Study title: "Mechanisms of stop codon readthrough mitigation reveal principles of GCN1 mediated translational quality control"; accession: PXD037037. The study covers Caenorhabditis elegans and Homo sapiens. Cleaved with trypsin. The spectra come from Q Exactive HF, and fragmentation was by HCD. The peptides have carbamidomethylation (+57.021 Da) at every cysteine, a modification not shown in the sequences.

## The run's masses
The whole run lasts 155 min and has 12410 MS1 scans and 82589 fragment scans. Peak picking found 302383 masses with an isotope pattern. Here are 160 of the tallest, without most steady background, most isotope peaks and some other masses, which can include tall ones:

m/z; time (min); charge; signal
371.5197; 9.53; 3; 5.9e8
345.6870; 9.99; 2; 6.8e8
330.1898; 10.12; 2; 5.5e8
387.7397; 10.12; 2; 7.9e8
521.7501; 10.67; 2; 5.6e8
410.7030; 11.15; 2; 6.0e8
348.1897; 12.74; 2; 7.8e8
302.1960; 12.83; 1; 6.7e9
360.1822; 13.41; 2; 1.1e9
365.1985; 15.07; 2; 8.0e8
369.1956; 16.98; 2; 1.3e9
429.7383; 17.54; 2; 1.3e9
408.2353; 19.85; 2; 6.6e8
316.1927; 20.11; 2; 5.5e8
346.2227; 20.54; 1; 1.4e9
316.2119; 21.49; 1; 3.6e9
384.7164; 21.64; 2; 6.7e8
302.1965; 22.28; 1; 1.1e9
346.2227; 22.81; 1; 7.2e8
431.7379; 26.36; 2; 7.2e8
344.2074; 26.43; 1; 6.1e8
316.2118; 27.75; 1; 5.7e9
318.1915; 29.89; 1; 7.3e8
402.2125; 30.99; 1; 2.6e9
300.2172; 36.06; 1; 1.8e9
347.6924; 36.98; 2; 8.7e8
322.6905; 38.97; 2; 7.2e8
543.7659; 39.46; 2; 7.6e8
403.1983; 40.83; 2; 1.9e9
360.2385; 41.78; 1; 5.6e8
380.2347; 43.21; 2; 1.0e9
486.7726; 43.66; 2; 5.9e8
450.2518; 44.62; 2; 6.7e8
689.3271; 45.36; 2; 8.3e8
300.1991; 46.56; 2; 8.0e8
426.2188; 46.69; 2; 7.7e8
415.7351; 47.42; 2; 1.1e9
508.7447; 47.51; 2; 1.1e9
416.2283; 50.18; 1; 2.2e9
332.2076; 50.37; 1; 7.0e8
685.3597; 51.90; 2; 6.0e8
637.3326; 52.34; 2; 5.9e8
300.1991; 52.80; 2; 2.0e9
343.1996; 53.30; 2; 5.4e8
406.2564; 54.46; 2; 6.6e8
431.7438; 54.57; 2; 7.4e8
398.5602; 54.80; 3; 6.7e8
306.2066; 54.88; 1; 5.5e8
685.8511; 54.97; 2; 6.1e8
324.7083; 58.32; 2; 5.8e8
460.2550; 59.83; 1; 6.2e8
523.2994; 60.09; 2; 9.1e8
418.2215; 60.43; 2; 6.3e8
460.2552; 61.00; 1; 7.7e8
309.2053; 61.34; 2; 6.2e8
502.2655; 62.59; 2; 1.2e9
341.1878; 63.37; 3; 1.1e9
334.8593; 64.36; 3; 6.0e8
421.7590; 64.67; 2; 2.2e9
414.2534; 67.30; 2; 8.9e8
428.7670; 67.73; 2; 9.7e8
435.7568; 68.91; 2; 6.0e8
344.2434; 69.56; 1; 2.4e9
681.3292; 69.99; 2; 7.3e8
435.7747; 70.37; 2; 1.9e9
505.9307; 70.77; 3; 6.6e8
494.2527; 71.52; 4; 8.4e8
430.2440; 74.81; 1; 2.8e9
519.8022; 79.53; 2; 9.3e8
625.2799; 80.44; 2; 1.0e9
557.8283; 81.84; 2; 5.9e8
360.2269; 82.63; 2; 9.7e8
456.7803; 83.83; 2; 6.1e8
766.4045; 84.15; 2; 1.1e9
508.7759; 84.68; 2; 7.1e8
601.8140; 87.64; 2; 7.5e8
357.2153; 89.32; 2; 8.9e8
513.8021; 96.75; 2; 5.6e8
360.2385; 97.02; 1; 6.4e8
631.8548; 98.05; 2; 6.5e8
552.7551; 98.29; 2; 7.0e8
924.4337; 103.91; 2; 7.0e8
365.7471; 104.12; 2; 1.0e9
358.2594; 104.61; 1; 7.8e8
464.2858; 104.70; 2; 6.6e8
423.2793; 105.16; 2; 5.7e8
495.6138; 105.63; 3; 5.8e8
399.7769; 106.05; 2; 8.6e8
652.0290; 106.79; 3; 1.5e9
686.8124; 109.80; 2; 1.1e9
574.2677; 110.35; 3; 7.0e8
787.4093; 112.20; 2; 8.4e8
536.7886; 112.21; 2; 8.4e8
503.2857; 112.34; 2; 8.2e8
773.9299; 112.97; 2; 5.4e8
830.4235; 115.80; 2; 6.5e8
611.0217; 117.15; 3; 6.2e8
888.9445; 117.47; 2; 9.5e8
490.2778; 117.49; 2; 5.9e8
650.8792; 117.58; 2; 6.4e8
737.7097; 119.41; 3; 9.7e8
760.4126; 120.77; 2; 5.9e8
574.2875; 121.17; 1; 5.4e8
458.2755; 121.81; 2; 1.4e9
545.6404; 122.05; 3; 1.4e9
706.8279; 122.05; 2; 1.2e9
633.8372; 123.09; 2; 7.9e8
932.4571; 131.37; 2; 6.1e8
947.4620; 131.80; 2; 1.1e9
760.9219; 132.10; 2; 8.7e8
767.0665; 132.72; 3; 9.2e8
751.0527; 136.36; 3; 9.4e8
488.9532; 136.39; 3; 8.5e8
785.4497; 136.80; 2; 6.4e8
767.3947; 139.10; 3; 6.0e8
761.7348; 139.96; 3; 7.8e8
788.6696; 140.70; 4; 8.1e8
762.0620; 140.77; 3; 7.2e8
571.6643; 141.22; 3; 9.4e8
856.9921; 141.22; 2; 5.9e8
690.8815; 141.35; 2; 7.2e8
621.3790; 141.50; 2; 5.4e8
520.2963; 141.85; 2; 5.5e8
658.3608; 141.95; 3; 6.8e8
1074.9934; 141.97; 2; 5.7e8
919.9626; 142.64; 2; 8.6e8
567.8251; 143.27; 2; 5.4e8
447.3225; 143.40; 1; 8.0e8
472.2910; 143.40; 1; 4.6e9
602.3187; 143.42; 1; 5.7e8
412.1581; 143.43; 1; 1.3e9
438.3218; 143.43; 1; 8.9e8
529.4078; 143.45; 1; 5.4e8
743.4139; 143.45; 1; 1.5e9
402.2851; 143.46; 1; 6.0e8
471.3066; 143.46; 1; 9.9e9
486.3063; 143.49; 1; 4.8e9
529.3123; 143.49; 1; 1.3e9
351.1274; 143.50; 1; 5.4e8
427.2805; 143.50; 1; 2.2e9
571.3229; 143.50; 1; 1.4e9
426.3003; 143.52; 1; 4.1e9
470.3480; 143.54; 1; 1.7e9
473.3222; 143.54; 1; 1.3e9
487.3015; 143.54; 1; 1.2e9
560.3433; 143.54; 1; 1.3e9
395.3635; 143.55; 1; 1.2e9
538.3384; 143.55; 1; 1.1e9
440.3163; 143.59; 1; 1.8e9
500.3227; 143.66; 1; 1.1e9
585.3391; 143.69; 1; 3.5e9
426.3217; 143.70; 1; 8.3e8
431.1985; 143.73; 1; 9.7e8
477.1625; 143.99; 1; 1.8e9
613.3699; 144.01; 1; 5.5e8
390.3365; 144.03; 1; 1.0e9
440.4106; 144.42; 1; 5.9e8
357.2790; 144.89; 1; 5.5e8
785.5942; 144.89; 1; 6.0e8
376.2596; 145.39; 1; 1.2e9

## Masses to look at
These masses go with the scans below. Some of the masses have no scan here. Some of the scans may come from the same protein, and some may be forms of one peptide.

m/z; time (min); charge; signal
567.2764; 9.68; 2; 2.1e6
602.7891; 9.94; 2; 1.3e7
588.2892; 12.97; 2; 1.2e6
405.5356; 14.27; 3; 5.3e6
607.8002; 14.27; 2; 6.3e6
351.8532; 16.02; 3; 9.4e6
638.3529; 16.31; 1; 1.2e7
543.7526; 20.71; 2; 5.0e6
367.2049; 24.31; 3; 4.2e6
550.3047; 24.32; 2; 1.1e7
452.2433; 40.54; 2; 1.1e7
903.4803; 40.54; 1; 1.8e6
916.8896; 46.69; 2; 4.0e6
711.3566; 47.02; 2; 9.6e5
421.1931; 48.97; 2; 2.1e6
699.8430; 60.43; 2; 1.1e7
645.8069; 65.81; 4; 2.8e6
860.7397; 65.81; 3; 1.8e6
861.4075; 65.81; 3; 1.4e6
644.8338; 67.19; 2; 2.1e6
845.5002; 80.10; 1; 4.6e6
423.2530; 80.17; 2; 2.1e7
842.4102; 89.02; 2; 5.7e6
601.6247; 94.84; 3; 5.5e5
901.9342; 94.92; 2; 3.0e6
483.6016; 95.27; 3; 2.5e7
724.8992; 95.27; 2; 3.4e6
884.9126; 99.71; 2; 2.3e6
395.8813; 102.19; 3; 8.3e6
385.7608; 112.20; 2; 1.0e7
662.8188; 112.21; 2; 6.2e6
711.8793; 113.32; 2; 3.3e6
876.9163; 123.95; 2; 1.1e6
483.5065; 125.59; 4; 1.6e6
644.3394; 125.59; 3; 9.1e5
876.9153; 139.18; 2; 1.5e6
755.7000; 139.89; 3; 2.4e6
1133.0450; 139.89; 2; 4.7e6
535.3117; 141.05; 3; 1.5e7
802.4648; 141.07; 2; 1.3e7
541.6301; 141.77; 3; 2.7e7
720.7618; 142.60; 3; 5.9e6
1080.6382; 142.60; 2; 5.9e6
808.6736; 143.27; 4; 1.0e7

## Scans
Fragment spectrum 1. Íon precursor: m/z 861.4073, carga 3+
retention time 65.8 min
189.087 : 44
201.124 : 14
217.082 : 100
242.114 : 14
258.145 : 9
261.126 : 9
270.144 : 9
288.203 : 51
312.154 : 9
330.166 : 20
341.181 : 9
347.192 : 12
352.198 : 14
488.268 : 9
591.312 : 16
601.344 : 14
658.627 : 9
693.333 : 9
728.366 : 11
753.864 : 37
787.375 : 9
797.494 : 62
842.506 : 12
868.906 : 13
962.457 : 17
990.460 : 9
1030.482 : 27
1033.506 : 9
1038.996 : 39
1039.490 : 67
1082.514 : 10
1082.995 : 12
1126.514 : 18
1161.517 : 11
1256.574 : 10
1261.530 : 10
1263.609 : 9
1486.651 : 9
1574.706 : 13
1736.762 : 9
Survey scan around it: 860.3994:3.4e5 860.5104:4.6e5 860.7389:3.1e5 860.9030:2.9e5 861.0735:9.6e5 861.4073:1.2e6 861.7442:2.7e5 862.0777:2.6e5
Putative IDs:
1. SELSSPGSVYSSHTQASFHTGGTQK via the M+2 peak	90%
Assignments: a(2) 189.087; int LS 201.124; b(2) 217.082; int SPG 242.114; y(2)-NH3 258.145; b(3)-H2O 312.154; b(3) 330.166; int PGSV 341.181; y(6) 591.312; y(7) 728.366; y(15)++ 787.375; y(16)++ 868.906; y(9) 962.457; y(19)++ 990.460; y(20)-NH3++ 1030.482; y(10) 1033.506; y(20)++ 1038.996; y(20)++ 13C 1039.490; y(21)++ 1082.514

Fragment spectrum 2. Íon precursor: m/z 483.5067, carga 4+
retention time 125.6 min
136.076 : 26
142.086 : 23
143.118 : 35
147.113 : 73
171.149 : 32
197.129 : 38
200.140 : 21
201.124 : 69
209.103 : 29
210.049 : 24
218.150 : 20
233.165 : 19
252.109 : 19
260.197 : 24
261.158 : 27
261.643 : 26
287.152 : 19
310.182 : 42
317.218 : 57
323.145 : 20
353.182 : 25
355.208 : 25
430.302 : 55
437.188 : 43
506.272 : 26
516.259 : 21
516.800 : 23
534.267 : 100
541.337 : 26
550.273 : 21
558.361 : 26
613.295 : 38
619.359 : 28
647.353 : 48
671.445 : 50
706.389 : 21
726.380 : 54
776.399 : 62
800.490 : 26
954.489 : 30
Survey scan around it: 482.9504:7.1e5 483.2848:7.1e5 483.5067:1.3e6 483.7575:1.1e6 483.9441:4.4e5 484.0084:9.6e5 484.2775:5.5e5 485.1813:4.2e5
Putative IDs:
1. ANHNITQVVDILEEHAK	99%
Assignments: y(1) 147.113; y(2)-H2O 200.140; y(2)-NH3 201.124; y(2) 218.150; b(3) 323.145; y(3) 355.208; b(4) 437.188; b(5) 550.273; y(5) 613.295; y(6) 726.380; y(8) 954.489

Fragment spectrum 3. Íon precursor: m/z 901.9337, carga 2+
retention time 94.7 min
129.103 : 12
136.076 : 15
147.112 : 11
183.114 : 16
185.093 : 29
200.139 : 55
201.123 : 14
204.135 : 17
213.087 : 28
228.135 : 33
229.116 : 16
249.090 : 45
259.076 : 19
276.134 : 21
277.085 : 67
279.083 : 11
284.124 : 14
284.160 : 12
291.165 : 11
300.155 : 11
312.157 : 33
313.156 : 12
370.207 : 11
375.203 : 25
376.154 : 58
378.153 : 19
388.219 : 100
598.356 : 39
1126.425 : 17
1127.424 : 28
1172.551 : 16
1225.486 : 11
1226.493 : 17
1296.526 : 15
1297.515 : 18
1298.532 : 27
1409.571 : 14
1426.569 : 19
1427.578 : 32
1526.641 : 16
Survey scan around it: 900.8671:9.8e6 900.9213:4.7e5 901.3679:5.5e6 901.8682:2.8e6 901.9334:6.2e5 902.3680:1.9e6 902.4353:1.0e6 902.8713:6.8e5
Putative IDs:
1. NLFQQTDDNEPLPSGK	99%
Assignments: y(1)-H2O 129.103; y(1) 147.112; a(2) 200.139; y(2) 204.135; b(2) 228.135; y(3) 291.165; y(4)-H2O 370.207; b(3) 375.203; y(4) 388.219; y(6) 598.356; y(11) 1172.551

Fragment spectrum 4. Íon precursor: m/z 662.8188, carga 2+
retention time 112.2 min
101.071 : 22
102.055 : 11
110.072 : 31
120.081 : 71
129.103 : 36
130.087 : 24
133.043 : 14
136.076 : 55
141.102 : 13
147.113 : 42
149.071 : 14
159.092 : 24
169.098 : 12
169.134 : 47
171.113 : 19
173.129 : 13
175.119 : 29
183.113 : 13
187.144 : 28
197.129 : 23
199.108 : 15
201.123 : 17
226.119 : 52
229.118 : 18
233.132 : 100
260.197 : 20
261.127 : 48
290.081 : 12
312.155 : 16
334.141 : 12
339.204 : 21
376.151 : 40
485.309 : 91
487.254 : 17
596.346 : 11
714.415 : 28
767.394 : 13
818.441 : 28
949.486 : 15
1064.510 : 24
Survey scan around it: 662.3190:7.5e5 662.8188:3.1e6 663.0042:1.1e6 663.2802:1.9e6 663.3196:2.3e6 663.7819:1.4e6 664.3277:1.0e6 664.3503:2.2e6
Putative IDs:
1. M(+15.99)LDMGFEPQIK	99%
Assignments: imm(Q) 101.071; imm(E) 102.055; imm(F) 120.081; y(1)-H2O 129.103; y(1)-NH3 130.087; y(1) 147.113; b(2)-CH4SO 197.129; int LD-CO 201.123; int PQ 226.119; int LD 229.118; a(2) 233.132; y(2) 260.197; b(2) 261.127; b(3)-CH4SO 312.155; int GFE 334.141; int PQI 339.204; b(3) 376.151; y(4) 485.309; y(5)-H2O 596.346; y(7) 818.441; y(8) 949.486; y(9) 1064.510

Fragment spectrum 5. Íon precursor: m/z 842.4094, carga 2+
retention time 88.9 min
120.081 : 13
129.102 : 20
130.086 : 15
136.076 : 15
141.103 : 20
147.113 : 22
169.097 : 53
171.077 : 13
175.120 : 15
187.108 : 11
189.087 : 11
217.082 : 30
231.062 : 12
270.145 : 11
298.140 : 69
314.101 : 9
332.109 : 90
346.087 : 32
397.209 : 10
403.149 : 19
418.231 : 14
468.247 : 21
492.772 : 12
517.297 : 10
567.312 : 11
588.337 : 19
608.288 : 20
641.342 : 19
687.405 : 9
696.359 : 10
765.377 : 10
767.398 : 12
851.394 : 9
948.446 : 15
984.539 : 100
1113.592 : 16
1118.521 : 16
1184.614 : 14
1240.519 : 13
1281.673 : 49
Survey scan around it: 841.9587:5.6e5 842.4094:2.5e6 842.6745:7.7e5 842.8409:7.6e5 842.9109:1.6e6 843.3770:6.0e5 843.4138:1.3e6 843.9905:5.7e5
Putative IDs:
1. TDDAPAEPAEVAVEAAK	99%
Assignments: y(1)-H2O 129.102; y(1)-NH3 130.086; int AP-CO 141.103; y(1) 147.113; int AP 169.097; a(2) 189.087; b(2) 217.082; int DD 231.062; int PAE 298.140; b(3)-H2O 314.101; b(3) 332.109; int PAEV 397.209; b(4) 403.149; y(4) 418.231; int PAEVA 468.247; y(10)++ 492.772; y(5) 517.297; int PAEVAV 567.312; y(6) 588.337; y(13)++ 641.342; y(7) 687.405; y(10) 984.539; y(11) 1113.592; y(12) 1184.614; y(13) 1281.673

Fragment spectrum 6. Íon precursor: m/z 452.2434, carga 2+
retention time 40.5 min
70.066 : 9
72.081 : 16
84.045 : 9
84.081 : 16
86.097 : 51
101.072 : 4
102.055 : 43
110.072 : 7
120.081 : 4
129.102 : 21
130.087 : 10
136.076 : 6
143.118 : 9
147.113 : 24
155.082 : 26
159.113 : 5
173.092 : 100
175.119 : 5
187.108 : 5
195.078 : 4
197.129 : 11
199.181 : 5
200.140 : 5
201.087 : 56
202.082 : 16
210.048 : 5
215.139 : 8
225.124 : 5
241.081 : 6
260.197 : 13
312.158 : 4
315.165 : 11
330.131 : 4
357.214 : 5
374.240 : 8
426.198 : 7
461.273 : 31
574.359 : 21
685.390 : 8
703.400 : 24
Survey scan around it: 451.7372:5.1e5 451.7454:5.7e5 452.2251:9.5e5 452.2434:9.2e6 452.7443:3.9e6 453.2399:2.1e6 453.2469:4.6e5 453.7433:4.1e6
Putative IDs:
1. AEELSNLK	99%
Assignments: imm(E-H2O) 84.045; imm(K-NH3) 84.081; imm(L/I) 86.097; imm(E) 102.055; y(1)-H2O 129.102; y(1)-NH3 130.087; y(1) 147.113; a(2) 173.092; b(2) 201.087; int SN 202.082; y(2) 260.197; int LSN 315.165; b(3) 330.131; y(3)-NH3 357.214; y(3) 374.240; y(4) 461.273; y(5) 574.359; y(6)-H2O 685.390; y(6) 703.400

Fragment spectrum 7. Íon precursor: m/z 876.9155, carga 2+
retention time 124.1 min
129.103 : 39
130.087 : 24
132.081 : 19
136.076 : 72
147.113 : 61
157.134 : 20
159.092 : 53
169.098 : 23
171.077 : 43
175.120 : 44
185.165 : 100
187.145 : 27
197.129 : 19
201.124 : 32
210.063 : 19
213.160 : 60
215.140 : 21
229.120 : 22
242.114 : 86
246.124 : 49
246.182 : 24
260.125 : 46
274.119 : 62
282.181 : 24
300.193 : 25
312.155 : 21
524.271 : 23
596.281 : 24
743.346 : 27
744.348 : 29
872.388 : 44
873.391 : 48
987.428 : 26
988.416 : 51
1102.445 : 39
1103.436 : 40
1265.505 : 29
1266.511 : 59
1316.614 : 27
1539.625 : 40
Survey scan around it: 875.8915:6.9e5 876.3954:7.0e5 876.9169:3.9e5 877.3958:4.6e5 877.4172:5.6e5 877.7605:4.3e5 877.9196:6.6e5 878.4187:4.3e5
Putative IDs:
1. TSAITSM(+15.99)MNYLYDVK	55%
2. TSAITSMM(+15.99)NYLYDVK	35%
Assignments (best match): y(1)-H2O 129.103; y(1)-NH3 130.087; imm(Y) 136.076; y(1) 147.113; b(2)-H2O 171.077; b(3)-H2O 242.114; y(2) 246.182; b(3) 260.125; y(4) 524.271; y(11)-CH4SO 1316.614

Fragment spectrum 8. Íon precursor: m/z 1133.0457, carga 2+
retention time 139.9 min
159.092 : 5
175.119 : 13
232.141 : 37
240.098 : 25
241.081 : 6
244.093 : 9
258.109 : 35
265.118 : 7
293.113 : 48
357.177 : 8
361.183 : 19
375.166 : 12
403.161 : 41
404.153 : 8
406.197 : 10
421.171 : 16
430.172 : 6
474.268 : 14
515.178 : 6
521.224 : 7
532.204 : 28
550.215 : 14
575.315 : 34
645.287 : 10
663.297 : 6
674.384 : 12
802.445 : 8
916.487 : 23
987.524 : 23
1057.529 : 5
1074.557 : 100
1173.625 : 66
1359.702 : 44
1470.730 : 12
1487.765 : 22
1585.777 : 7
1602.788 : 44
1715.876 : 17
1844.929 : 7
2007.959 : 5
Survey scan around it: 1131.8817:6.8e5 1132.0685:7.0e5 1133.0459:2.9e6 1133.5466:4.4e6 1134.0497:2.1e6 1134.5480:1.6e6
Putative IDs:
1. EQYEIDQWVSANQVTLEGR	99%
Assignments: imm(W) 159.092; y(1) 175.119; y(2) 232.141; b(2)-H2O 240.098; b(2)-NH3 241.081; int DQ 244.093; b(2) 258.109; int YE-CO 265.118; int YE 293.113; int IDQ 357.177; y(3) 361.183; b(3)-H2O 403.161; int YEI 406.197; b(3) 421.171; int DQW 430.172; y(4) 474.268; int YEID 521.224; b(4)-H2O 532.204; b(4) 550.215; y(5) 575.315; b(5)-H2O 645.287; b(5) 663.297; y(6) 674.384; y(7) 802.445; y(8) 916.487; y(9) 987.524; y(10)-NH3 1057.529; y(10) 1074.557; y(11) 1173.625; y(12) 1359.702; y(13)-NH3 1470.730; y(13) 1487.765; y(14)-NH3 1585.777; y(14) 1602.788; y(15) 1715.876; y(16) 1844.929

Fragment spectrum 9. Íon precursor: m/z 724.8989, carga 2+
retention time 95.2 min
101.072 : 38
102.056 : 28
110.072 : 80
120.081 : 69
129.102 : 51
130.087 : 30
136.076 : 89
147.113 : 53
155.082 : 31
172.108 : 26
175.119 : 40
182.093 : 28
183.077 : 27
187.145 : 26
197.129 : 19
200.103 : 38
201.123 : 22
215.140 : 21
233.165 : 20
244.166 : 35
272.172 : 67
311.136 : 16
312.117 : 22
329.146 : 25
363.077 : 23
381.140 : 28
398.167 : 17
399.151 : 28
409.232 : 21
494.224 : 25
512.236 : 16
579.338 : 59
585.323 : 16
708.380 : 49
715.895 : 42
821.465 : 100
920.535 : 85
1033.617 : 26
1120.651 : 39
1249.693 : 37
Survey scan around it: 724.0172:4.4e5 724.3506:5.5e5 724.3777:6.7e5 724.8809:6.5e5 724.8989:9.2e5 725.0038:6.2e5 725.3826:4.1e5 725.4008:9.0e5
Putative IDs:
1. QAESLVLEGLHPR	99%
Assignments: a(1) 101.072; imm(E) 102.056; imm(H) 110.072; a(2) 172.108; y(1) 175.119; b(2)-H2O 182.093; b(2)-NH3 183.077; b(2) 200.103; int SL 201.123; y(2) 272.172; b(3)-H2O 311.136; b(3)-NH3 312.117; b(3) 329.146; b(4)-H2O 398.167; b(4)-NH3 399.151; y(3) 409.232; b(5)-NH3 512.236; y(5) 579.338; y(6) 708.380; p-H2O++ 715.895; y(7) 821.465; y(8) 920.535; y(9) 1033.617; y(10) 1120.651; y(11) 1249.693

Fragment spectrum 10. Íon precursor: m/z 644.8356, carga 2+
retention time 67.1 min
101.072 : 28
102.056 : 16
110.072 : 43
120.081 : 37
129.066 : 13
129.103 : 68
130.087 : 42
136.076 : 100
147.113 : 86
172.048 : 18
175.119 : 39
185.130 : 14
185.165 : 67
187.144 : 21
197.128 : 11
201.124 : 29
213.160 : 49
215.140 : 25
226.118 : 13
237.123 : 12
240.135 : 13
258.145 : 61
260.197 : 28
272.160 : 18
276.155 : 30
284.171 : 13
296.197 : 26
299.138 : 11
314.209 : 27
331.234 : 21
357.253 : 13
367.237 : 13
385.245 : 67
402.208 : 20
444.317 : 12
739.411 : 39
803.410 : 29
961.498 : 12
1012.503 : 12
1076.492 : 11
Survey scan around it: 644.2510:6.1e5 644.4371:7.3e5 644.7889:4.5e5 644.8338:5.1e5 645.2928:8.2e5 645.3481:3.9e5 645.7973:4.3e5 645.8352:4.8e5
Putative IDs:
1. LVASDPEAIM(+15.99)AR	90%
Assignments: imm(E) 102.056; y(1) 175.119; a(2) 185.165; b(2) 213.160; y(7)++ 402.208; y(7)-CH4SO 739.411; y(7) 803.410; y(10)-CH4SO 1012.503

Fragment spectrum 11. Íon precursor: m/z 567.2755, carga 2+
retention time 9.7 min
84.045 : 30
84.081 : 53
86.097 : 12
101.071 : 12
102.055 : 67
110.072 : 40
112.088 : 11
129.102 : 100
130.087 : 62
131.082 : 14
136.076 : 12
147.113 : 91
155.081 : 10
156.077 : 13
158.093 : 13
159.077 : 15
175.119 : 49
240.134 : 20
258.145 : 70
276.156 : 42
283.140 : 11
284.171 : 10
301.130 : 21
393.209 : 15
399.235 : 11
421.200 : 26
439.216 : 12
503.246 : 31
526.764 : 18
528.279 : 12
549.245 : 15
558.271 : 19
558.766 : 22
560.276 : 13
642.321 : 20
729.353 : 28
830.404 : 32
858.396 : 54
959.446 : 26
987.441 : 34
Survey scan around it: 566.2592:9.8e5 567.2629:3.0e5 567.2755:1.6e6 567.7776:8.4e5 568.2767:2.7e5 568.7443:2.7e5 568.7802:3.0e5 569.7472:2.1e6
Putative IDs:
1. RLEENSEEK	99%
Assignments: imm(E-H2O) 84.045; imm(K-NH3) 84.081; imm(L/I) 86.097; imm(E) 102.055; imm(R-NH3) 112.088; y(1)-H2O 129.102; y(1)-NH3 130.087; y(1) 147.113; y(2)-H2O 258.145; y(2) 276.156; b(3) 399.235; b(4) 528.279; p-H2O++ 558.271; p-NH3++ 558.766; b(5) 642.321; b(6) 729.353; a(7) 830.404; b(7) 858.396; a(8) 959.446; b(8) 987.441

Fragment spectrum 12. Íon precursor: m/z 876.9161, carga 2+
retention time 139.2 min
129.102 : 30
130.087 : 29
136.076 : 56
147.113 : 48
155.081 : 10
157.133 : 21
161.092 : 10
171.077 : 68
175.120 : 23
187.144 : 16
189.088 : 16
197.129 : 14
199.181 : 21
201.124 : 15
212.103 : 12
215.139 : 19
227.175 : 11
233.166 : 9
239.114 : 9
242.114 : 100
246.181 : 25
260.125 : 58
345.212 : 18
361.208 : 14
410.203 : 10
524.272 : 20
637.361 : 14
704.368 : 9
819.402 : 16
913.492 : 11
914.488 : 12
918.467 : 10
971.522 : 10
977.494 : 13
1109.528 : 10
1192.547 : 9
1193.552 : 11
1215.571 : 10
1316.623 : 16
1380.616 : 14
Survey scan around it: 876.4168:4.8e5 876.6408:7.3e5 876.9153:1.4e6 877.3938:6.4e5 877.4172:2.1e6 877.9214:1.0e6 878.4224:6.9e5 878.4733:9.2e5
Putative IDs:
1. TSAITSM(+15.99)MNYLYDVK	50%
2. TSAITSMM(+15.99)NYLYDVK	50%
Assignments (best match): y(1)-H2O 129.102; y(1)-NH3 130.087; imm(Y) 136.076; y(1) 147.113; a(2) 161.092; b(2)-H2O 171.077; int IT-CO 187.144; b(2) 189.088; int IT-H2O 197.129; int IT 215.139; b(3)-H2O 242.114; y(2) 246.181; b(3) 260.125; y(3) 361.208; y(4) 524.272; y(5) 637.361; y(9) 1192.547; y(9) 13C 1193.552; y(10)-CH4SO 1215.571; y(11)-CH4SO 1316.623; y(11) 1380.616

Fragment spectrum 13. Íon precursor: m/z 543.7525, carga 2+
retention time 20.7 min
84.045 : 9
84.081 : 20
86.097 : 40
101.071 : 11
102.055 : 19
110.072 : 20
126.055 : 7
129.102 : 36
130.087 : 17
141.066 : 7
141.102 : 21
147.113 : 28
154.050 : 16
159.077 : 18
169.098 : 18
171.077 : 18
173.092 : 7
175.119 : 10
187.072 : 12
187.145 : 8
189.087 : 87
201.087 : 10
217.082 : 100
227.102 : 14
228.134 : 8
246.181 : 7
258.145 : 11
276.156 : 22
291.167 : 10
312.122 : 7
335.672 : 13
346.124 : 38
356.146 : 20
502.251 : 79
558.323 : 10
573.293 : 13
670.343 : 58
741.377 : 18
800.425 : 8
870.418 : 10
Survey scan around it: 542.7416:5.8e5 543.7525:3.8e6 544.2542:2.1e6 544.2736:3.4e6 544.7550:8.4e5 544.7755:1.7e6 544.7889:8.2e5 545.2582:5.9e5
Putative IDs:
1. SEEAPAPEEK	99%
Assignments: imm(E-H2O) 84.045; imm(K-NH3) 84.081; imm(E) 102.055; y(1)-H2O 129.102; y(1)-NH3 130.087; int AP-CO 141.102; y(1) 147.113; int AP 169.098; int EA-CO 173.092; a(2) 189.087; int EA 201.087; b(2) 217.082; int PE 227.102; y(2)-H2O 258.145; y(2) 276.156; y(6)++ 335.672; b(3) 346.124; int PEE 356.146; y(4) 502.251; y(5) 573.293; y(6) 670.343; y(7) 741.377; y(8) 870.418

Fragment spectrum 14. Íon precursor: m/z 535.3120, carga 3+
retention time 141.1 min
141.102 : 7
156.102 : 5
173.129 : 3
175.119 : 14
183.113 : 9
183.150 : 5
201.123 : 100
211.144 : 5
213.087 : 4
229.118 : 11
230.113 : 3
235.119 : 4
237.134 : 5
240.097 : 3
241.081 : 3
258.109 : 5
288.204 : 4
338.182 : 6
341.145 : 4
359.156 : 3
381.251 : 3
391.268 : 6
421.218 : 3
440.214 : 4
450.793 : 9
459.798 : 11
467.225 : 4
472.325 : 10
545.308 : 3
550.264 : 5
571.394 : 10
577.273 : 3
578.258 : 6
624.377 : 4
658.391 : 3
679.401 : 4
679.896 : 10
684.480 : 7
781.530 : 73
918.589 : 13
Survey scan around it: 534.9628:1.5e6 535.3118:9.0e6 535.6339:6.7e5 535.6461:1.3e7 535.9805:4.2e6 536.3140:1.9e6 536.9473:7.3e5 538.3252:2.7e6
Putative IDs:
1. DLQETVHPLVAILR	99%
Assignments: y(1) 175.119; int PL-CO 183.150; a(2) 201.123; int PL 211.144; b(2) 229.118; int QE-CO 230.113; int HP 235.119; int VH 237.134; int QE-H2O 240.097; int QE 258.109; y(2) 288.204; int TVH 338.182; int QET-H2O 341.145; int QET 359.156; int PLVA 381.251; y(7)++ 391.268; y(8)++ 459.798; int ETVH 467.225; y(4) 472.325; y(5) 571.394; y(11)++ 624.377; y(12)-H2O++ 679.401; y(12)-NH3++ 679.896; y(6) 684.480; y(7) 781.530; y(8) 918.589

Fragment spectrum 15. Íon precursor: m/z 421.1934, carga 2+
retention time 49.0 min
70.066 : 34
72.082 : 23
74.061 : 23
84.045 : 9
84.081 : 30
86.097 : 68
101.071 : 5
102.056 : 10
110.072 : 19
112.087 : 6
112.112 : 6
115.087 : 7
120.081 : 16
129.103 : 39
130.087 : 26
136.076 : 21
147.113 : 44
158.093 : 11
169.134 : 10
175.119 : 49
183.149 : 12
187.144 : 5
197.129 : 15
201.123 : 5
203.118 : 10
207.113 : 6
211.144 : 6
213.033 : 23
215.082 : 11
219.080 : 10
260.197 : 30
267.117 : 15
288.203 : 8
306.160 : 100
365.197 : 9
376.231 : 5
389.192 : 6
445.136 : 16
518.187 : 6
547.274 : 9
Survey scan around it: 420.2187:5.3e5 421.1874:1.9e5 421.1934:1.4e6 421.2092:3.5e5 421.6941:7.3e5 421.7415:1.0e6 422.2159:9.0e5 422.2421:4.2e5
Putative IDs:
1. M(+15.99)FGDDLK	70%
Assignments: imm(K-NH3) 84.081; imm(L/I) 86.097; imm(F) 120.081; y(1)-H2O 129.103; y(1)-NH3 130.087; y(1) 147.113; y(2) 260.197; a(2) 267.117; p-CH4SO++ 389.192; b(5)-CH4SO 518.187; y(5) 547.274

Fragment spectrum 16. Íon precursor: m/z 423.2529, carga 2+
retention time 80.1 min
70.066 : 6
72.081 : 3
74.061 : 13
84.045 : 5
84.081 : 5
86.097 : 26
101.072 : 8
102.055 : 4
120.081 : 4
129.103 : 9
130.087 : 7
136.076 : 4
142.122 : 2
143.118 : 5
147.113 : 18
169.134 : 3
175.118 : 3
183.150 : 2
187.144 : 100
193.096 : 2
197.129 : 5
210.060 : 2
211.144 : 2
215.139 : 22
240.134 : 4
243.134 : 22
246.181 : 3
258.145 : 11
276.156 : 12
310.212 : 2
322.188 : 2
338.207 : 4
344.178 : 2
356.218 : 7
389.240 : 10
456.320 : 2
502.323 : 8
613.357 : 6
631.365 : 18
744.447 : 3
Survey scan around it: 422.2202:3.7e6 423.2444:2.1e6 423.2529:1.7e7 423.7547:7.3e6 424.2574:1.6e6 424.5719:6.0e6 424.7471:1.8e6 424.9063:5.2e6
Putative IDs:
1. TLELLEK	98%
Assignments: a(1) 74.061; imm(E-H2O) 84.045; imm(K-NH3) 84.081; imm(L/I) 86.097; imm(E) 102.055; y(1)-H2O 129.103; y(1)-NH3 130.087; y(1) 147.113; a(2) 187.144; b(2)-H2O 197.129; b(2) 215.139; int LE 243.134; y(2)-H2O 258.145; y(2) 276.156; int LEL-H2O 338.207; b(3) 344.178; int LEL 356.218; y(3) 389.240; y(4) 502.323; y(5)-H2O 613.357; y(5) 631.365; y(6) 744.447

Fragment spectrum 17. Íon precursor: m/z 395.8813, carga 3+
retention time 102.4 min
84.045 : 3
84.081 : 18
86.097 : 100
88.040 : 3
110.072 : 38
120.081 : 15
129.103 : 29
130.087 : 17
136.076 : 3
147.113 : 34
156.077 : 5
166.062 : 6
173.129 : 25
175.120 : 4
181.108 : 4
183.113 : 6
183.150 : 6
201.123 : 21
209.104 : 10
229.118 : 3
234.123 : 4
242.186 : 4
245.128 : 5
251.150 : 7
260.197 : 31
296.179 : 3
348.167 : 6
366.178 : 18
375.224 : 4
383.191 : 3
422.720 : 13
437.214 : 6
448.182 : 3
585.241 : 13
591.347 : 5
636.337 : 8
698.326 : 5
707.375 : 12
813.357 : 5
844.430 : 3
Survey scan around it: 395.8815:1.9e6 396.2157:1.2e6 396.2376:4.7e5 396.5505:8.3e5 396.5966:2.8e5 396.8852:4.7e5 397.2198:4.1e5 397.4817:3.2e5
Putative IDs:
1. LDIHAGGFDLK	99%
Assignments: imm(K-NH3) 84.081; imm(L/I) 86.097; imm(D) 88.040; imm(H) 110.072; imm(F) 120.081; y(1)-H2O 129.103; y(1)-NH3 130.087; y(1) 147.113; int HA-CO 181.108; a(2) 201.123; int HA 209.104; b(2) 229.118; y(2)-H2O 242.186; int IH 251.150; y(2) 260.197; int DIH 366.178; y(3) 375.224; y(8)++ 422.720; int DIHA 437.214; y(6) 636.337; y(7) 707.375; y(8) 844.430

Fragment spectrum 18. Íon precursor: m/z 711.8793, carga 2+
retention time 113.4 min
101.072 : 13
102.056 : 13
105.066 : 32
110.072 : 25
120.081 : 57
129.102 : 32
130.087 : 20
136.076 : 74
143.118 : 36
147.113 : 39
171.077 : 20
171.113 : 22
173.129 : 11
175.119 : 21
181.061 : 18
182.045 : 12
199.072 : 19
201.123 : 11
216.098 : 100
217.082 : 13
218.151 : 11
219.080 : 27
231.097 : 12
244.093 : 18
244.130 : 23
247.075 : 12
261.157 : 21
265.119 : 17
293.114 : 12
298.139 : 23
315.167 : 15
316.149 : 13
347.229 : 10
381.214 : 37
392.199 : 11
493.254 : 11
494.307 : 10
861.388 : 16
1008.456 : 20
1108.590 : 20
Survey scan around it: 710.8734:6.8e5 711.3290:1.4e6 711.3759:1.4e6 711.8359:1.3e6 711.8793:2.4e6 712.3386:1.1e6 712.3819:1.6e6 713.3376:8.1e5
Putative IDs:
1. SQVYENLELSIK	90%
Assignments: imm(Q) 101.072; imm(E) 102.056; y(1)-H2O 129.102; y(1)-NH3 130.087; imm(Y) 136.076; y(1) 147.113; b(2)-NH3 199.072; b(2) 216.098; b(3)-NH3 298.139; b(3) 315.167; y(3) 347.229; y(9) 1108.590

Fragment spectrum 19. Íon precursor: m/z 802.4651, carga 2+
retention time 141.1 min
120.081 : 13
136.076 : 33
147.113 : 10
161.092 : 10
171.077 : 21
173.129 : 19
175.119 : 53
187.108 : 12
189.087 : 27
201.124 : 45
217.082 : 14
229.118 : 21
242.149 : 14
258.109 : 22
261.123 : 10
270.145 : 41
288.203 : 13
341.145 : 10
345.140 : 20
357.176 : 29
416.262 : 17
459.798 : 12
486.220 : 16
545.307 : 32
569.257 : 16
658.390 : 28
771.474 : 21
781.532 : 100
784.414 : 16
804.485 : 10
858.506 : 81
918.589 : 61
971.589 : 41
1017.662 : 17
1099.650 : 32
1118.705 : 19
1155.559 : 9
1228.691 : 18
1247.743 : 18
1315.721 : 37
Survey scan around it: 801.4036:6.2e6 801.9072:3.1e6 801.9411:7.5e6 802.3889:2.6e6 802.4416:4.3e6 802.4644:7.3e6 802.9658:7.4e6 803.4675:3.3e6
The same neutral mass as scan 14, in a different charge state and at about the same time. The peaks in common include scan 14's b(2), y(1), y(2), y(7), y(8) and y(8)++.
Putative IDs:
1. DLQETVHPLVAILR	99%
Assignments: y(1) 175.119; a(2) 201.124; b(2) 229.118; int LQ 242.149; int QE 258.109; y(2) 288.203; b(3) 357.176; y(8)++ 459.798; b(4) 486.220; b(5)-H2O 569.257; y(7) 781.532; y(8) 918.589; y(9) 1017.662; y(10) 1118.705; y(11) 1247.743

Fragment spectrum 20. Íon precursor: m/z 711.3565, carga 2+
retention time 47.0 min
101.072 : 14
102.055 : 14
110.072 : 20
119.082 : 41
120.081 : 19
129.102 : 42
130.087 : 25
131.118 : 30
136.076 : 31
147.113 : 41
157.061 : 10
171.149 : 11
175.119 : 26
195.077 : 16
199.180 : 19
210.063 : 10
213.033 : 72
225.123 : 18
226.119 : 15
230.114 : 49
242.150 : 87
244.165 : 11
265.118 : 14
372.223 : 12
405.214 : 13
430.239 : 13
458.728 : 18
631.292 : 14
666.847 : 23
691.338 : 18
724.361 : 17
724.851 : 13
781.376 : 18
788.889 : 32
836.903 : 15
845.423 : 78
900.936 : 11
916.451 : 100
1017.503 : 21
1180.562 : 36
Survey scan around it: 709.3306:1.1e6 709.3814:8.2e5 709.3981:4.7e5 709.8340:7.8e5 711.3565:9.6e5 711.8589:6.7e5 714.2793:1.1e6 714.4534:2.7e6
Putative IDs:
1. LQYTPQSSSPASR	99%
Assignments: imm(Q) 101.072; imm(Y) 136.076; y(1) 175.119; b(2)-NH3 225.123; b(2) 242.150; b(3) 405.214; y(4) 430.239; y(9)++ 458.728; y(7) 691.338; y(9) 916.451; y(10) 1017.503; y(11) 1180.562

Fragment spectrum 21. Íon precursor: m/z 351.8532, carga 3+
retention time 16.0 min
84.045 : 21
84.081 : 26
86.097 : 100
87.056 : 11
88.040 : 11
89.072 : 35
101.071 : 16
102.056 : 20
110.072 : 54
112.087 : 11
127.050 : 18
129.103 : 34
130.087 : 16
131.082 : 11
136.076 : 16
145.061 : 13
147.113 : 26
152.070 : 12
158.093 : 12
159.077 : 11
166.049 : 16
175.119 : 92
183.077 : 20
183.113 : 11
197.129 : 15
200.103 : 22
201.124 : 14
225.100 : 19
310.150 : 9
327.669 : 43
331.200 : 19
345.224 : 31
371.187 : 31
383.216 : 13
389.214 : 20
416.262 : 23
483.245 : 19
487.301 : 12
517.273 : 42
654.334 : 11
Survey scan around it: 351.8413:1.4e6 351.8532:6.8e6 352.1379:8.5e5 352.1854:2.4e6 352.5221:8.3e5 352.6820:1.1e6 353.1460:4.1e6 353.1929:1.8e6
Putative IDs:
1. AQLSHQVDR	99%
Assignments: imm(Q-NH3) 84.045; imm(L/I) 86.097; imm(D) 88.040; imm(Q) 101.071; imm(H) 110.072; imm(R-NH3) 112.087; y(1)-NH3 158.093; y(1) 175.119; b(2)-NH3 183.077; int LS-H2O 183.113; b(2) 200.103; int LS 201.124; int SH 225.100; y(5)++ 327.669; y(6)++ 371.187; y(3) 389.214; y(8)-NH3++ 483.245; y(4) 517.273; y(5) 654.334

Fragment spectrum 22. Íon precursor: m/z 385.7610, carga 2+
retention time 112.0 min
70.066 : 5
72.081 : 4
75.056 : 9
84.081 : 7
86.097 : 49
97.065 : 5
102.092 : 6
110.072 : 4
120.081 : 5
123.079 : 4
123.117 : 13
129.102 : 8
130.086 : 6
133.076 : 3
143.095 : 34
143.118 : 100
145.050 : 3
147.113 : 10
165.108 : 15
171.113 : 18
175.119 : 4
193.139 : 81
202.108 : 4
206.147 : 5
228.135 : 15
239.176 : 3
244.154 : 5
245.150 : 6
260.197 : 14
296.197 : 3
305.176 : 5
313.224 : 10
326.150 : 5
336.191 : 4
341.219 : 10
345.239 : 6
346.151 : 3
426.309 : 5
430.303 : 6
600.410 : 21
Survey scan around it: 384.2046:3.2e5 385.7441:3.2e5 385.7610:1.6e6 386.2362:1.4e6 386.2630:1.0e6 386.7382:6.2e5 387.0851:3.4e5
Putative IDs:
1. GIGLGLLK	80%
Assignments: imm(K-NH3) 84.081; imm(L/I) 86.097; y(1)-H2O 129.102; y(1)-NH3 130.086; a(2) 143.118; y(1) 147.113; b(2) 171.113; b(3) 228.135; y(2) 260.197; a(4) 313.224; b(4) 341.219; y(4) 430.303; y(6) 600.410

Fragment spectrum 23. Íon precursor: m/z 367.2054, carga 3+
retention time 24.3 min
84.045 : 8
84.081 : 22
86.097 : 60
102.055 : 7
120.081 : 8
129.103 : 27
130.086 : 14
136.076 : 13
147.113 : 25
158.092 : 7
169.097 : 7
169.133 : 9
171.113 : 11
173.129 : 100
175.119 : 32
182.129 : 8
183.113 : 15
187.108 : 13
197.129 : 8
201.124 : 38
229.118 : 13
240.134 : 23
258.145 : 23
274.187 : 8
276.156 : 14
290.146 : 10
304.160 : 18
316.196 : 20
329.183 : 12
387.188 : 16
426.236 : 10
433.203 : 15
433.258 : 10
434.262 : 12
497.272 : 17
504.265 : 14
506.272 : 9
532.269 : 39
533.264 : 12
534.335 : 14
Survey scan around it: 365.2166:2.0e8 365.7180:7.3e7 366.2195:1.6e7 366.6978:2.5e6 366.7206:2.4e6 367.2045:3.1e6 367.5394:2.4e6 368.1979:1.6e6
Putative IDs:
1. KEPAAVVEEK	99%
Assignments: imm(E-H2O) 84.045; imm(K-NH3) 84.081; imm(E) 102.055; y(1)-H2O 129.103; y(1)-NH3 130.086; y(1) 147.113; b(3)-H2O++ 169.097; b(2)-H2O 240.134; b(2) 258.145; y(2) 276.156; y(3)-H2O 387.188; b(4) 426.236; b(5) 497.272; y(4) 504.265

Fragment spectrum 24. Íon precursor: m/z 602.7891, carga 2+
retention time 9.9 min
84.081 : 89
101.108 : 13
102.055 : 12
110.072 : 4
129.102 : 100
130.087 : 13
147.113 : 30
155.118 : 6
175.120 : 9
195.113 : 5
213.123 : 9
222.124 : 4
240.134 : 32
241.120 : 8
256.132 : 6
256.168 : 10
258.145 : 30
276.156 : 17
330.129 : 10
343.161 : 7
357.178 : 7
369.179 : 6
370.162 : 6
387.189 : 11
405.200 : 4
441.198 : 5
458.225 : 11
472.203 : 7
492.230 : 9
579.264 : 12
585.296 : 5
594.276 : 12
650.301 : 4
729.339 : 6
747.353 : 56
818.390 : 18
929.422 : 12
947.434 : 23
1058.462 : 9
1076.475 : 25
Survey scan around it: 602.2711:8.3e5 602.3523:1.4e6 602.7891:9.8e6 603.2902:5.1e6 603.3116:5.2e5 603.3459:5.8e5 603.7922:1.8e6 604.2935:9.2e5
Putative IDs:
1. KEEAPASSEEK	99%
Assignments: imm(K-NH3) 84.081; a(1) 101.108; imm(E) 102.055; y(1)-H2O 129.102; y(1)-NH3 130.087; y(1) 147.113; b(2)-H2O 240.134; b(2)-NH3 241.120; b(2) 258.145; y(2) 276.156; int EEA 330.129; int PASS 343.161; b(7)++ 357.178; b(3)-H2O 369.179; b(3)-NH3 370.162; b(3) 387.189; y(3) 405.200; b(4)-NH3 441.198; b(4) 458.225; int PASSE 472.203; y(4) 492.230; y(5) 579.264; p-NH3++ 594.276; y(6) 650.301; y(7)-H2O 729.339; y(7) 747.353; y(8) 818.390; b(9) 929.422; y(9) 947.434; b(10) 1058.462; y(10) 1076.475

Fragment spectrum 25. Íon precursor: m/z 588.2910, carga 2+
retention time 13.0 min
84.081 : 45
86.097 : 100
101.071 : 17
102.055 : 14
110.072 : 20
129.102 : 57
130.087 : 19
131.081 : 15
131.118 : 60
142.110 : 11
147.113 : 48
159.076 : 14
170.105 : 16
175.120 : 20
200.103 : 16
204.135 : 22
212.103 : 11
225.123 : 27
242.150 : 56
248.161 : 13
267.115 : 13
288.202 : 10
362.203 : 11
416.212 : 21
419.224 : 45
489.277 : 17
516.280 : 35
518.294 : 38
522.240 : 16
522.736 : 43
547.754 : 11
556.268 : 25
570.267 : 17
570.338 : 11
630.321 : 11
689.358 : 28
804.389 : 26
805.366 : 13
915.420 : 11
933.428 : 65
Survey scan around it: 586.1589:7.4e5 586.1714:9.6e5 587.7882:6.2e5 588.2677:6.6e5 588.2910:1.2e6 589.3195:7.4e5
Putative IDs:
1. LQEDAEERGK via the M+1 peak	99%
Assignments: imm(K-NH3) 84.081; imm(L/I) 86.097; imm(Q) 101.071; imm(E) 102.055; y(1)-H2O 129.102; y(1)-NH3 130.087; y(1) 147.113; y(2) 204.135; b(2)-NH3 225.123; b(2) 242.150; y(4) 489.277; y(9)-H2O++ 522.240; y(9)-NH3++ 522.736; y(6) 689.358; y(7) 804.389; y(8)-H2O 915.420; y(8) 933.428

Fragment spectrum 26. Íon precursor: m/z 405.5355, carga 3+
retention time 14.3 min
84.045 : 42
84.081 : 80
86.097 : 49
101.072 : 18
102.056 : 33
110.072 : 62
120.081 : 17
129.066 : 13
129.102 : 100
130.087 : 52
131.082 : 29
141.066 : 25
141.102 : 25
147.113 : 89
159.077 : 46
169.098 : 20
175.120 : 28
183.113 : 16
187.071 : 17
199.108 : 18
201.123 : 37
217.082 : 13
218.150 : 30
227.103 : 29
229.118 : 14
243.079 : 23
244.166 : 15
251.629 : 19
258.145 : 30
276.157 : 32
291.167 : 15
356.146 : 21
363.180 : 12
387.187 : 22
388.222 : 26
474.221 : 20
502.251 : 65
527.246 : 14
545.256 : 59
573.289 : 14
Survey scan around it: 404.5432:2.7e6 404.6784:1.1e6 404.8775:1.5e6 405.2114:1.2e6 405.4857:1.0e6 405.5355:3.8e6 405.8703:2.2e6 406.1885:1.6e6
Compared with scan 13, this peptide measures about 128.09 Da heavier. The peaks in common include that scan's y(1), y(2), y(4) and y(5). Shifted by that mass: scan 13's b(3) to 474.221 (b(4) here).
Putative IDs:
1. KSEEAPAPEEK	99%
Assignments: imm(E-H2O) 84.045; imm(K-NH3) 84.081; imm(E) 102.056; y(1)-H2O 129.102; y(1)-NH3 130.087; y(1) 147.113; b(2)-NH3 199.108; y(4)++ 251.629; y(2)-H2O 258.145; y(2) 276.157; int PEE 356.146; y(3)-H2O 387.187; b(4) 474.221; y(4) 502.251; b(5)-H2O 527.246; b(5) 545.256; y(5) 573.289

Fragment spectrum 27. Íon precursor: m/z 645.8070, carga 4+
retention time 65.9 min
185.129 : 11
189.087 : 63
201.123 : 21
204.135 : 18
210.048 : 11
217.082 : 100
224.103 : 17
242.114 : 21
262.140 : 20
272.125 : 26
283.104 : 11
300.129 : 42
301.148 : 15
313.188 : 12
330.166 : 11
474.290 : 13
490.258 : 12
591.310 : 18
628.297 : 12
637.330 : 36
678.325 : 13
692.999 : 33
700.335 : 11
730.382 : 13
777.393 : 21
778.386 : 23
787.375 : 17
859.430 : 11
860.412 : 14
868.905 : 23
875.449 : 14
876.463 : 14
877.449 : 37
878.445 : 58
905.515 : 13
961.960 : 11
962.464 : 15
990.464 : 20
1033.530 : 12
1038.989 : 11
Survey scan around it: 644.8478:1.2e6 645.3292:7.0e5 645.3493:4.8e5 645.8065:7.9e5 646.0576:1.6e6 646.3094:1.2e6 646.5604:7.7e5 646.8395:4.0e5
Putative IDs:
1. SELSSPGSVYSSHTQASFHTGGTQK	99%
Assignments: a(2) 189.087; int LS 201.123; b(2) 217.082; int SPG-H2O 224.103; int SPG 242.114; int SSP 272.125; int TQA 301.148; b(3) 330.166; y(5) 490.258; y(6) 591.310; y(20)+++ 692.999; y(13)++ 700.335; y(15)++ 787.375; y(16)++ 868.905; y(8) 875.449; y(18)++ 961.960; y(9) 962.464; y(19)++ 990.464; y(20)++ 1038.989

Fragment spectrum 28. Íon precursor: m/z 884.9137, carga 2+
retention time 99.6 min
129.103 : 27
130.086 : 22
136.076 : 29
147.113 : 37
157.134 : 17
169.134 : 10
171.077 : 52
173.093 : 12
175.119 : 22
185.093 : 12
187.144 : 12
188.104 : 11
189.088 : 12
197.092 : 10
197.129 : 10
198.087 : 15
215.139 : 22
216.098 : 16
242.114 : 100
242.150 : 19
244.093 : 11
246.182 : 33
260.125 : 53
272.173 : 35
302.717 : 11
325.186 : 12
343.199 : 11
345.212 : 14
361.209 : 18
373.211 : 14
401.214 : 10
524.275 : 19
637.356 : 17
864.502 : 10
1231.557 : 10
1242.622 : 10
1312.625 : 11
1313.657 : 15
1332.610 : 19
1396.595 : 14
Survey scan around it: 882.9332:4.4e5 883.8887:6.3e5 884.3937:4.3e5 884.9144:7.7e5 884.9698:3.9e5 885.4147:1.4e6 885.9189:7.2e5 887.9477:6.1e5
Putative IDs:
1. TSAITSM(+15.99)M(+15.99)NYLYDVK	99%
Assignments: y(1)-H2O 129.103; y(1)-NH3 130.086; imm(Y) 136.076; y(1) 147.113; b(2)-H2O 171.077; int IT-CO 187.144; b(2) 189.088; int IT-H2O 197.129; int IT 215.139; b(3)-H2O 242.114; y(2) 246.182; b(3) 260.125; y(3)-H2O 343.199; a(4) 345.212; y(3) 361.209; b(4) 373.211; y(4) 524.275; y(5) 637.356; y(11)-CH4SO 1332.610

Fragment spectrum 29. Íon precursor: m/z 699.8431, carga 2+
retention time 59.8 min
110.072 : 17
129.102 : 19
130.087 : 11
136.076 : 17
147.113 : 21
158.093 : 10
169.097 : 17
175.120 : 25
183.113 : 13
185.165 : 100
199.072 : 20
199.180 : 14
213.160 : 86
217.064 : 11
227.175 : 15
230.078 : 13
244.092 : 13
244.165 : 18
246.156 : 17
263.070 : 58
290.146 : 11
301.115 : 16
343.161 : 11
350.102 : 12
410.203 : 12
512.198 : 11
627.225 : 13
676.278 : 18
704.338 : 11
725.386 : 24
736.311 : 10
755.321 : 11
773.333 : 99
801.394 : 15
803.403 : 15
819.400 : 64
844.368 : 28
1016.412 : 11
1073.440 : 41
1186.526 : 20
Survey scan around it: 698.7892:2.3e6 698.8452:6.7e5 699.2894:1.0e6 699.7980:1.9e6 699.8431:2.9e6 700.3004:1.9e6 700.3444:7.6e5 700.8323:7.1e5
Putative IDs:
1. VIIGGDAPPSDDDK	99%
Assignments: y(1)-H2O 129.102; y(1)-NH3 130.087; y(1) 147.113; int AP 169.097; a(2) 185.165; int II-CO 199.180; b(2) 213.160; int II 227.175; int GGD 230.078; int GDA 244.092; int GGDA 301.115; int IGGD 343.161; int PPSDD 512.198; int PPSDDD 627.225; y(6) 676.278; y(7)-H2O 755.321; y(7) 773.333; y(8) 844.368; y(10) 1016.412; y(11) 1073.440; y(12) 1186.526

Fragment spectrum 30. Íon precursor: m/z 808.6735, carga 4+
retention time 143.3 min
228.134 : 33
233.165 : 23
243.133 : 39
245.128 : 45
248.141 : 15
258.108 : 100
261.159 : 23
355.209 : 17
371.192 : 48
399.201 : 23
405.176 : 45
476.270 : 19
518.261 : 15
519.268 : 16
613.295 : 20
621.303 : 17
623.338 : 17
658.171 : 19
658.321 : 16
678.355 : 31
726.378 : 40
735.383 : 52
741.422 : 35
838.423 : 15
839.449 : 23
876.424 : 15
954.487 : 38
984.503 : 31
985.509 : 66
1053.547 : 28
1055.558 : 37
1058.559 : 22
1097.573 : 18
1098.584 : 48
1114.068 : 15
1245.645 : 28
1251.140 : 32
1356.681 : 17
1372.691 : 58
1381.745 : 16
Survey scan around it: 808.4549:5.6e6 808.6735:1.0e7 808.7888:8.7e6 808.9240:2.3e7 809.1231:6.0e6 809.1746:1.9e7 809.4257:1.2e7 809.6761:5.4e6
Against scan 2, this peptide measures about 1300.67 Da heavier. Recurring here: that scan's y(3), y(5), y(6) and y(8).
Putative IDs:
1. DAAFLNVGSLELAANHNITQVVDILEEHAK	90%
Assignments: b(3) 258.108; y(3) 355.209; b(4) 405.176; b(5) 518.261; y(5) 613.295; y(6) 726.378; y(7) 839.449; y(8) 954.487; y(9) 1053.547; y(20)-NH3++ 1114.068; y(23)++ 1251.140; b(14) 1372.691; y(12) 1381.745

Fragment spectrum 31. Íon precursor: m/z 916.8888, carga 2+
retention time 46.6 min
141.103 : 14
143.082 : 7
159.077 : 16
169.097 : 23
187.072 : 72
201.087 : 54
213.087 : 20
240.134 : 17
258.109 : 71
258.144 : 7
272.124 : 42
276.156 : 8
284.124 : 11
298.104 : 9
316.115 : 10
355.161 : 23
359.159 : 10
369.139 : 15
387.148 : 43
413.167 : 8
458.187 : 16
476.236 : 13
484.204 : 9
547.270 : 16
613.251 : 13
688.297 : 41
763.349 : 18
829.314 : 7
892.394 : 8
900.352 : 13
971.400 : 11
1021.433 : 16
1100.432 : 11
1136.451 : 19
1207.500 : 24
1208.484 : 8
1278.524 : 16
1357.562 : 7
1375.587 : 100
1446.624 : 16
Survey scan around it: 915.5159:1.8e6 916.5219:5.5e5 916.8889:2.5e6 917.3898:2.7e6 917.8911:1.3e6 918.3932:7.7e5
Putative IDs:
1. DAAEAPAADEESEAAEEK	99%
Assignments: int AP-CO 141.103; int AA 143.082; a(2) 159.077; int AP 169.097; b(2) 187.072; int AE 201.087; int APA 240.134; b(3) 258.109; y(2)-H2O 258.144; int AAE 272.124; y(2) 276.156; int ADE-H2O 298.104; int ADE 316.115; int PAAD 355.161; a(4) 359.159; b(4)-H2O 369.139; b(4) 387.148; b(5) 458.187; y(4) 476.236; int PAADE 484.204; y(5) 547.270; int PAADEE 613.251; y(13)++ 688.297; y(7) 763.349; y(8) 892.394; y(9) 1021.433; y(10) 1136.451; y(11) 1207.500; y(12) 1278.524; y(13) 1375.587; y(14) 1446.624

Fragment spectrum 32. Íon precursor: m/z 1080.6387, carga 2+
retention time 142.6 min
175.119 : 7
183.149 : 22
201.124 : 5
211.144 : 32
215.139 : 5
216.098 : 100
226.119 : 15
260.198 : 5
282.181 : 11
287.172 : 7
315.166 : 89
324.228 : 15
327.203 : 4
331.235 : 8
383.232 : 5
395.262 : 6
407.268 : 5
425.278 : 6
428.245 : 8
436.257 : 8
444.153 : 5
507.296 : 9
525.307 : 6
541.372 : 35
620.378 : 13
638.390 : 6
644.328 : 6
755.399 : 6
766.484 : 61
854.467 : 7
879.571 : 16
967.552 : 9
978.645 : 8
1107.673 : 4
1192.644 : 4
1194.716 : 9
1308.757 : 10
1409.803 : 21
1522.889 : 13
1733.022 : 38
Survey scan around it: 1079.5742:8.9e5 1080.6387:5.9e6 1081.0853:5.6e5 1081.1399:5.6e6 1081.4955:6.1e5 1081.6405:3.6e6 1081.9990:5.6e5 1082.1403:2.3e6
Putative IDs:
1. TNVLPIITNSEVLPQPIAIK	99%
Assignments: int LP-CO 183.149; int LP 211.144; int IT 215.139; b(2) 216.098; int PQ 226.119; y(2) 260.198; int PIA 282.181; a(3) 287.172; b(3) 315.166; int LPI 324.228; int NVL 327.203; y(3) 331.235; int PIIT 425.278; b(4) 428.245; int LPQP 436.257; b(5)-H2O 507.296; b(5) 525.307; y(5) 541.372; b(6)-H2O 620.378; b(6) 638.390; y(7) 766.484; y(8) 879.571; y(9) 978.645; y(10) 1107.673; y(11) 1194.716; y(12) 1308.757; y(13) 1409.803; y(14) 1522.889; y(16) 1733.022

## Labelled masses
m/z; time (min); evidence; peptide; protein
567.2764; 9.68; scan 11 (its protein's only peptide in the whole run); RLEENSEEK; C15A11.4 (rests on one peptide)
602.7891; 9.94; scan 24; KEEAPASSEEK; attf-2
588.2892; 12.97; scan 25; LQEDAEERGK via the M+1 peak; 5N226
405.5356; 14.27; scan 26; KSEEAPAPEEK; attf-2
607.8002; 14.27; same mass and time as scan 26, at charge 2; KSEEAPAPEEK; attf-2
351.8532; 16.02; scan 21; AQLSHQVDR; C18B2.5
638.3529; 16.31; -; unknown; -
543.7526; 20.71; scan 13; SEEAPAPEEK; attf-2
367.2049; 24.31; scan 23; KEPAAVVEEK; attf-2
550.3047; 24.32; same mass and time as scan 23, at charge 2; KEPAAVVEEK; attf-2
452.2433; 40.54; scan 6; AEELSNLK; DeHydrogenases, Short chain (Q93545)
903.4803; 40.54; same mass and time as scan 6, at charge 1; AEELSNLK; DeHydrogenases, Short chain (Q93545)
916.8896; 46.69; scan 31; DAAEAPAADEESEAAEEK; attf-2
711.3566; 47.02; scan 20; LQYTPQSSSPASR; clec-65
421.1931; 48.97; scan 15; M(+15.99)FGDDLK (uncertain); C18B2.5, if the peptide is right
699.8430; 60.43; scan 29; VIIGGDAPPSDDDK; C18B2.5
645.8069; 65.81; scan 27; SELSSPGSVYSSHTQASFHTGGTQK; C18B2.5
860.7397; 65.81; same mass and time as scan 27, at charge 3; SELSSPGSVYSSHTQASFHTGGTQK; C18B2.5
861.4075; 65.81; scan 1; SELSSPGSVYSSHTQASFHTGGTQK via the M+2 peak; C18B2.5
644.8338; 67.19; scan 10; LVASDPEAIM(+15.99)AR; Tetratricopeptide repeat protein 38 (Q9XW01)
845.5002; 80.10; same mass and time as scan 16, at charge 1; TLELLEK; cct-6 (or a close relative)
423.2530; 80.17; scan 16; TLELLEK; cct-6 (or a close relative)
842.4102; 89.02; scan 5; TDDAPAEPAEVAVEAAK; attf-2
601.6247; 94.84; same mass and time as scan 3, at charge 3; NLFQQTDDNEPLPSGK; 5N226
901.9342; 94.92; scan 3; NLFQQTDDNEPLPSGK; 5N226
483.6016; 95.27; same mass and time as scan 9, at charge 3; QAESLVLEGLHPR; cct-6
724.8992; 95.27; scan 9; QAESLVLEGLHPR; cct-6
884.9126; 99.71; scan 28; TSAITSM(+15.99)M(+15.99)NYLYDVK; C18B2.5
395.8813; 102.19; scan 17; LDIHAGGFDLK; cars-1
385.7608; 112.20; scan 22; GIGLGLLK (uncertain); DeHydrogenases, Short chain (Q93545), if the peptide is right
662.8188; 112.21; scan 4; M(+15.99)LDMGFEPQIK; ddx-17
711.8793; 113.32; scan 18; SQVYENLELSIK; 5N226
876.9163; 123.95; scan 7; TSAITSM(+15.99)MNYLYDVK (site uncertain); C18B2.5
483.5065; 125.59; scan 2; ANHNITQVVDILEEHAK; ddx-17
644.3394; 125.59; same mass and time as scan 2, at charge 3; ANHNITQVVDILEEHAK; ddx-17
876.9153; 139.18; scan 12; TSAITSM(+15.99)MNYLYDVK (site uncertain); C18B2.5
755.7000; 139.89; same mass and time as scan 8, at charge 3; EQYEIDQWVSANQVTLEGR; ddx-17
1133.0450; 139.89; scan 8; EQYEIDQWVSANQVTLEGR; ddx-17
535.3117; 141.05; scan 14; DLQETVHPLVAILR; C18B2.5
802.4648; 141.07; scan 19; DLQETVHPLVAILR; C18B2.5
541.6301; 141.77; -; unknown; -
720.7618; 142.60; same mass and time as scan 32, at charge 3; TNVLPIITNSEVLPQPIAIK; C18B2.5
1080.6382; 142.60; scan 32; TNVLPIITNSEVLPQPIAIK; C18B2.5
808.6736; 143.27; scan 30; DAAFLNVGSLELAANHNITQVVDILEEHAK; ddx-17

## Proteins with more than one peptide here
- Scans 1, 7, 12, 14, 19, 21, 27, 28, 29 and 32: 6 peptides of G domain-containing protein (C18B2.5, H2KYV3). These scans cover residues 292-316, 332-340, 454-467, 480-494, 599-618 and 667-680 of its 699 residues. Scan 15 may belong here too.
- Scans 2, 4, 8 and 30: 4 peptides of RNA helicase (ddx-17, Q9XUW5). These scans cover residues 105-123, 288-298 and 331-360 of its 561 residues.
- Scans 3, 18 and 25: 3 peptides of Alpha-2-macroglobulin RAP C-terminal domain-containing protein (5N226, G5EF26). These scans cover residues 107-122, 268-277 and 280-291 of its 316 residues.
- Scans 5, 13, 23, 24, 26 and 31: 6 peptides of AT hook Transcription Factor family (attf-2, O17406). These scans cover residues 88-104, 126-136, 148-157, 170-180 and 193-210 of its 415 residues.
- Scans 9 and 16: 2 peptides of T-complex protein 1 subunit zeta (cct-6, P46550). These scans cover residues 105-117 and 130-136 of its 539 residues. 1 of the peptides could also come from a close relative.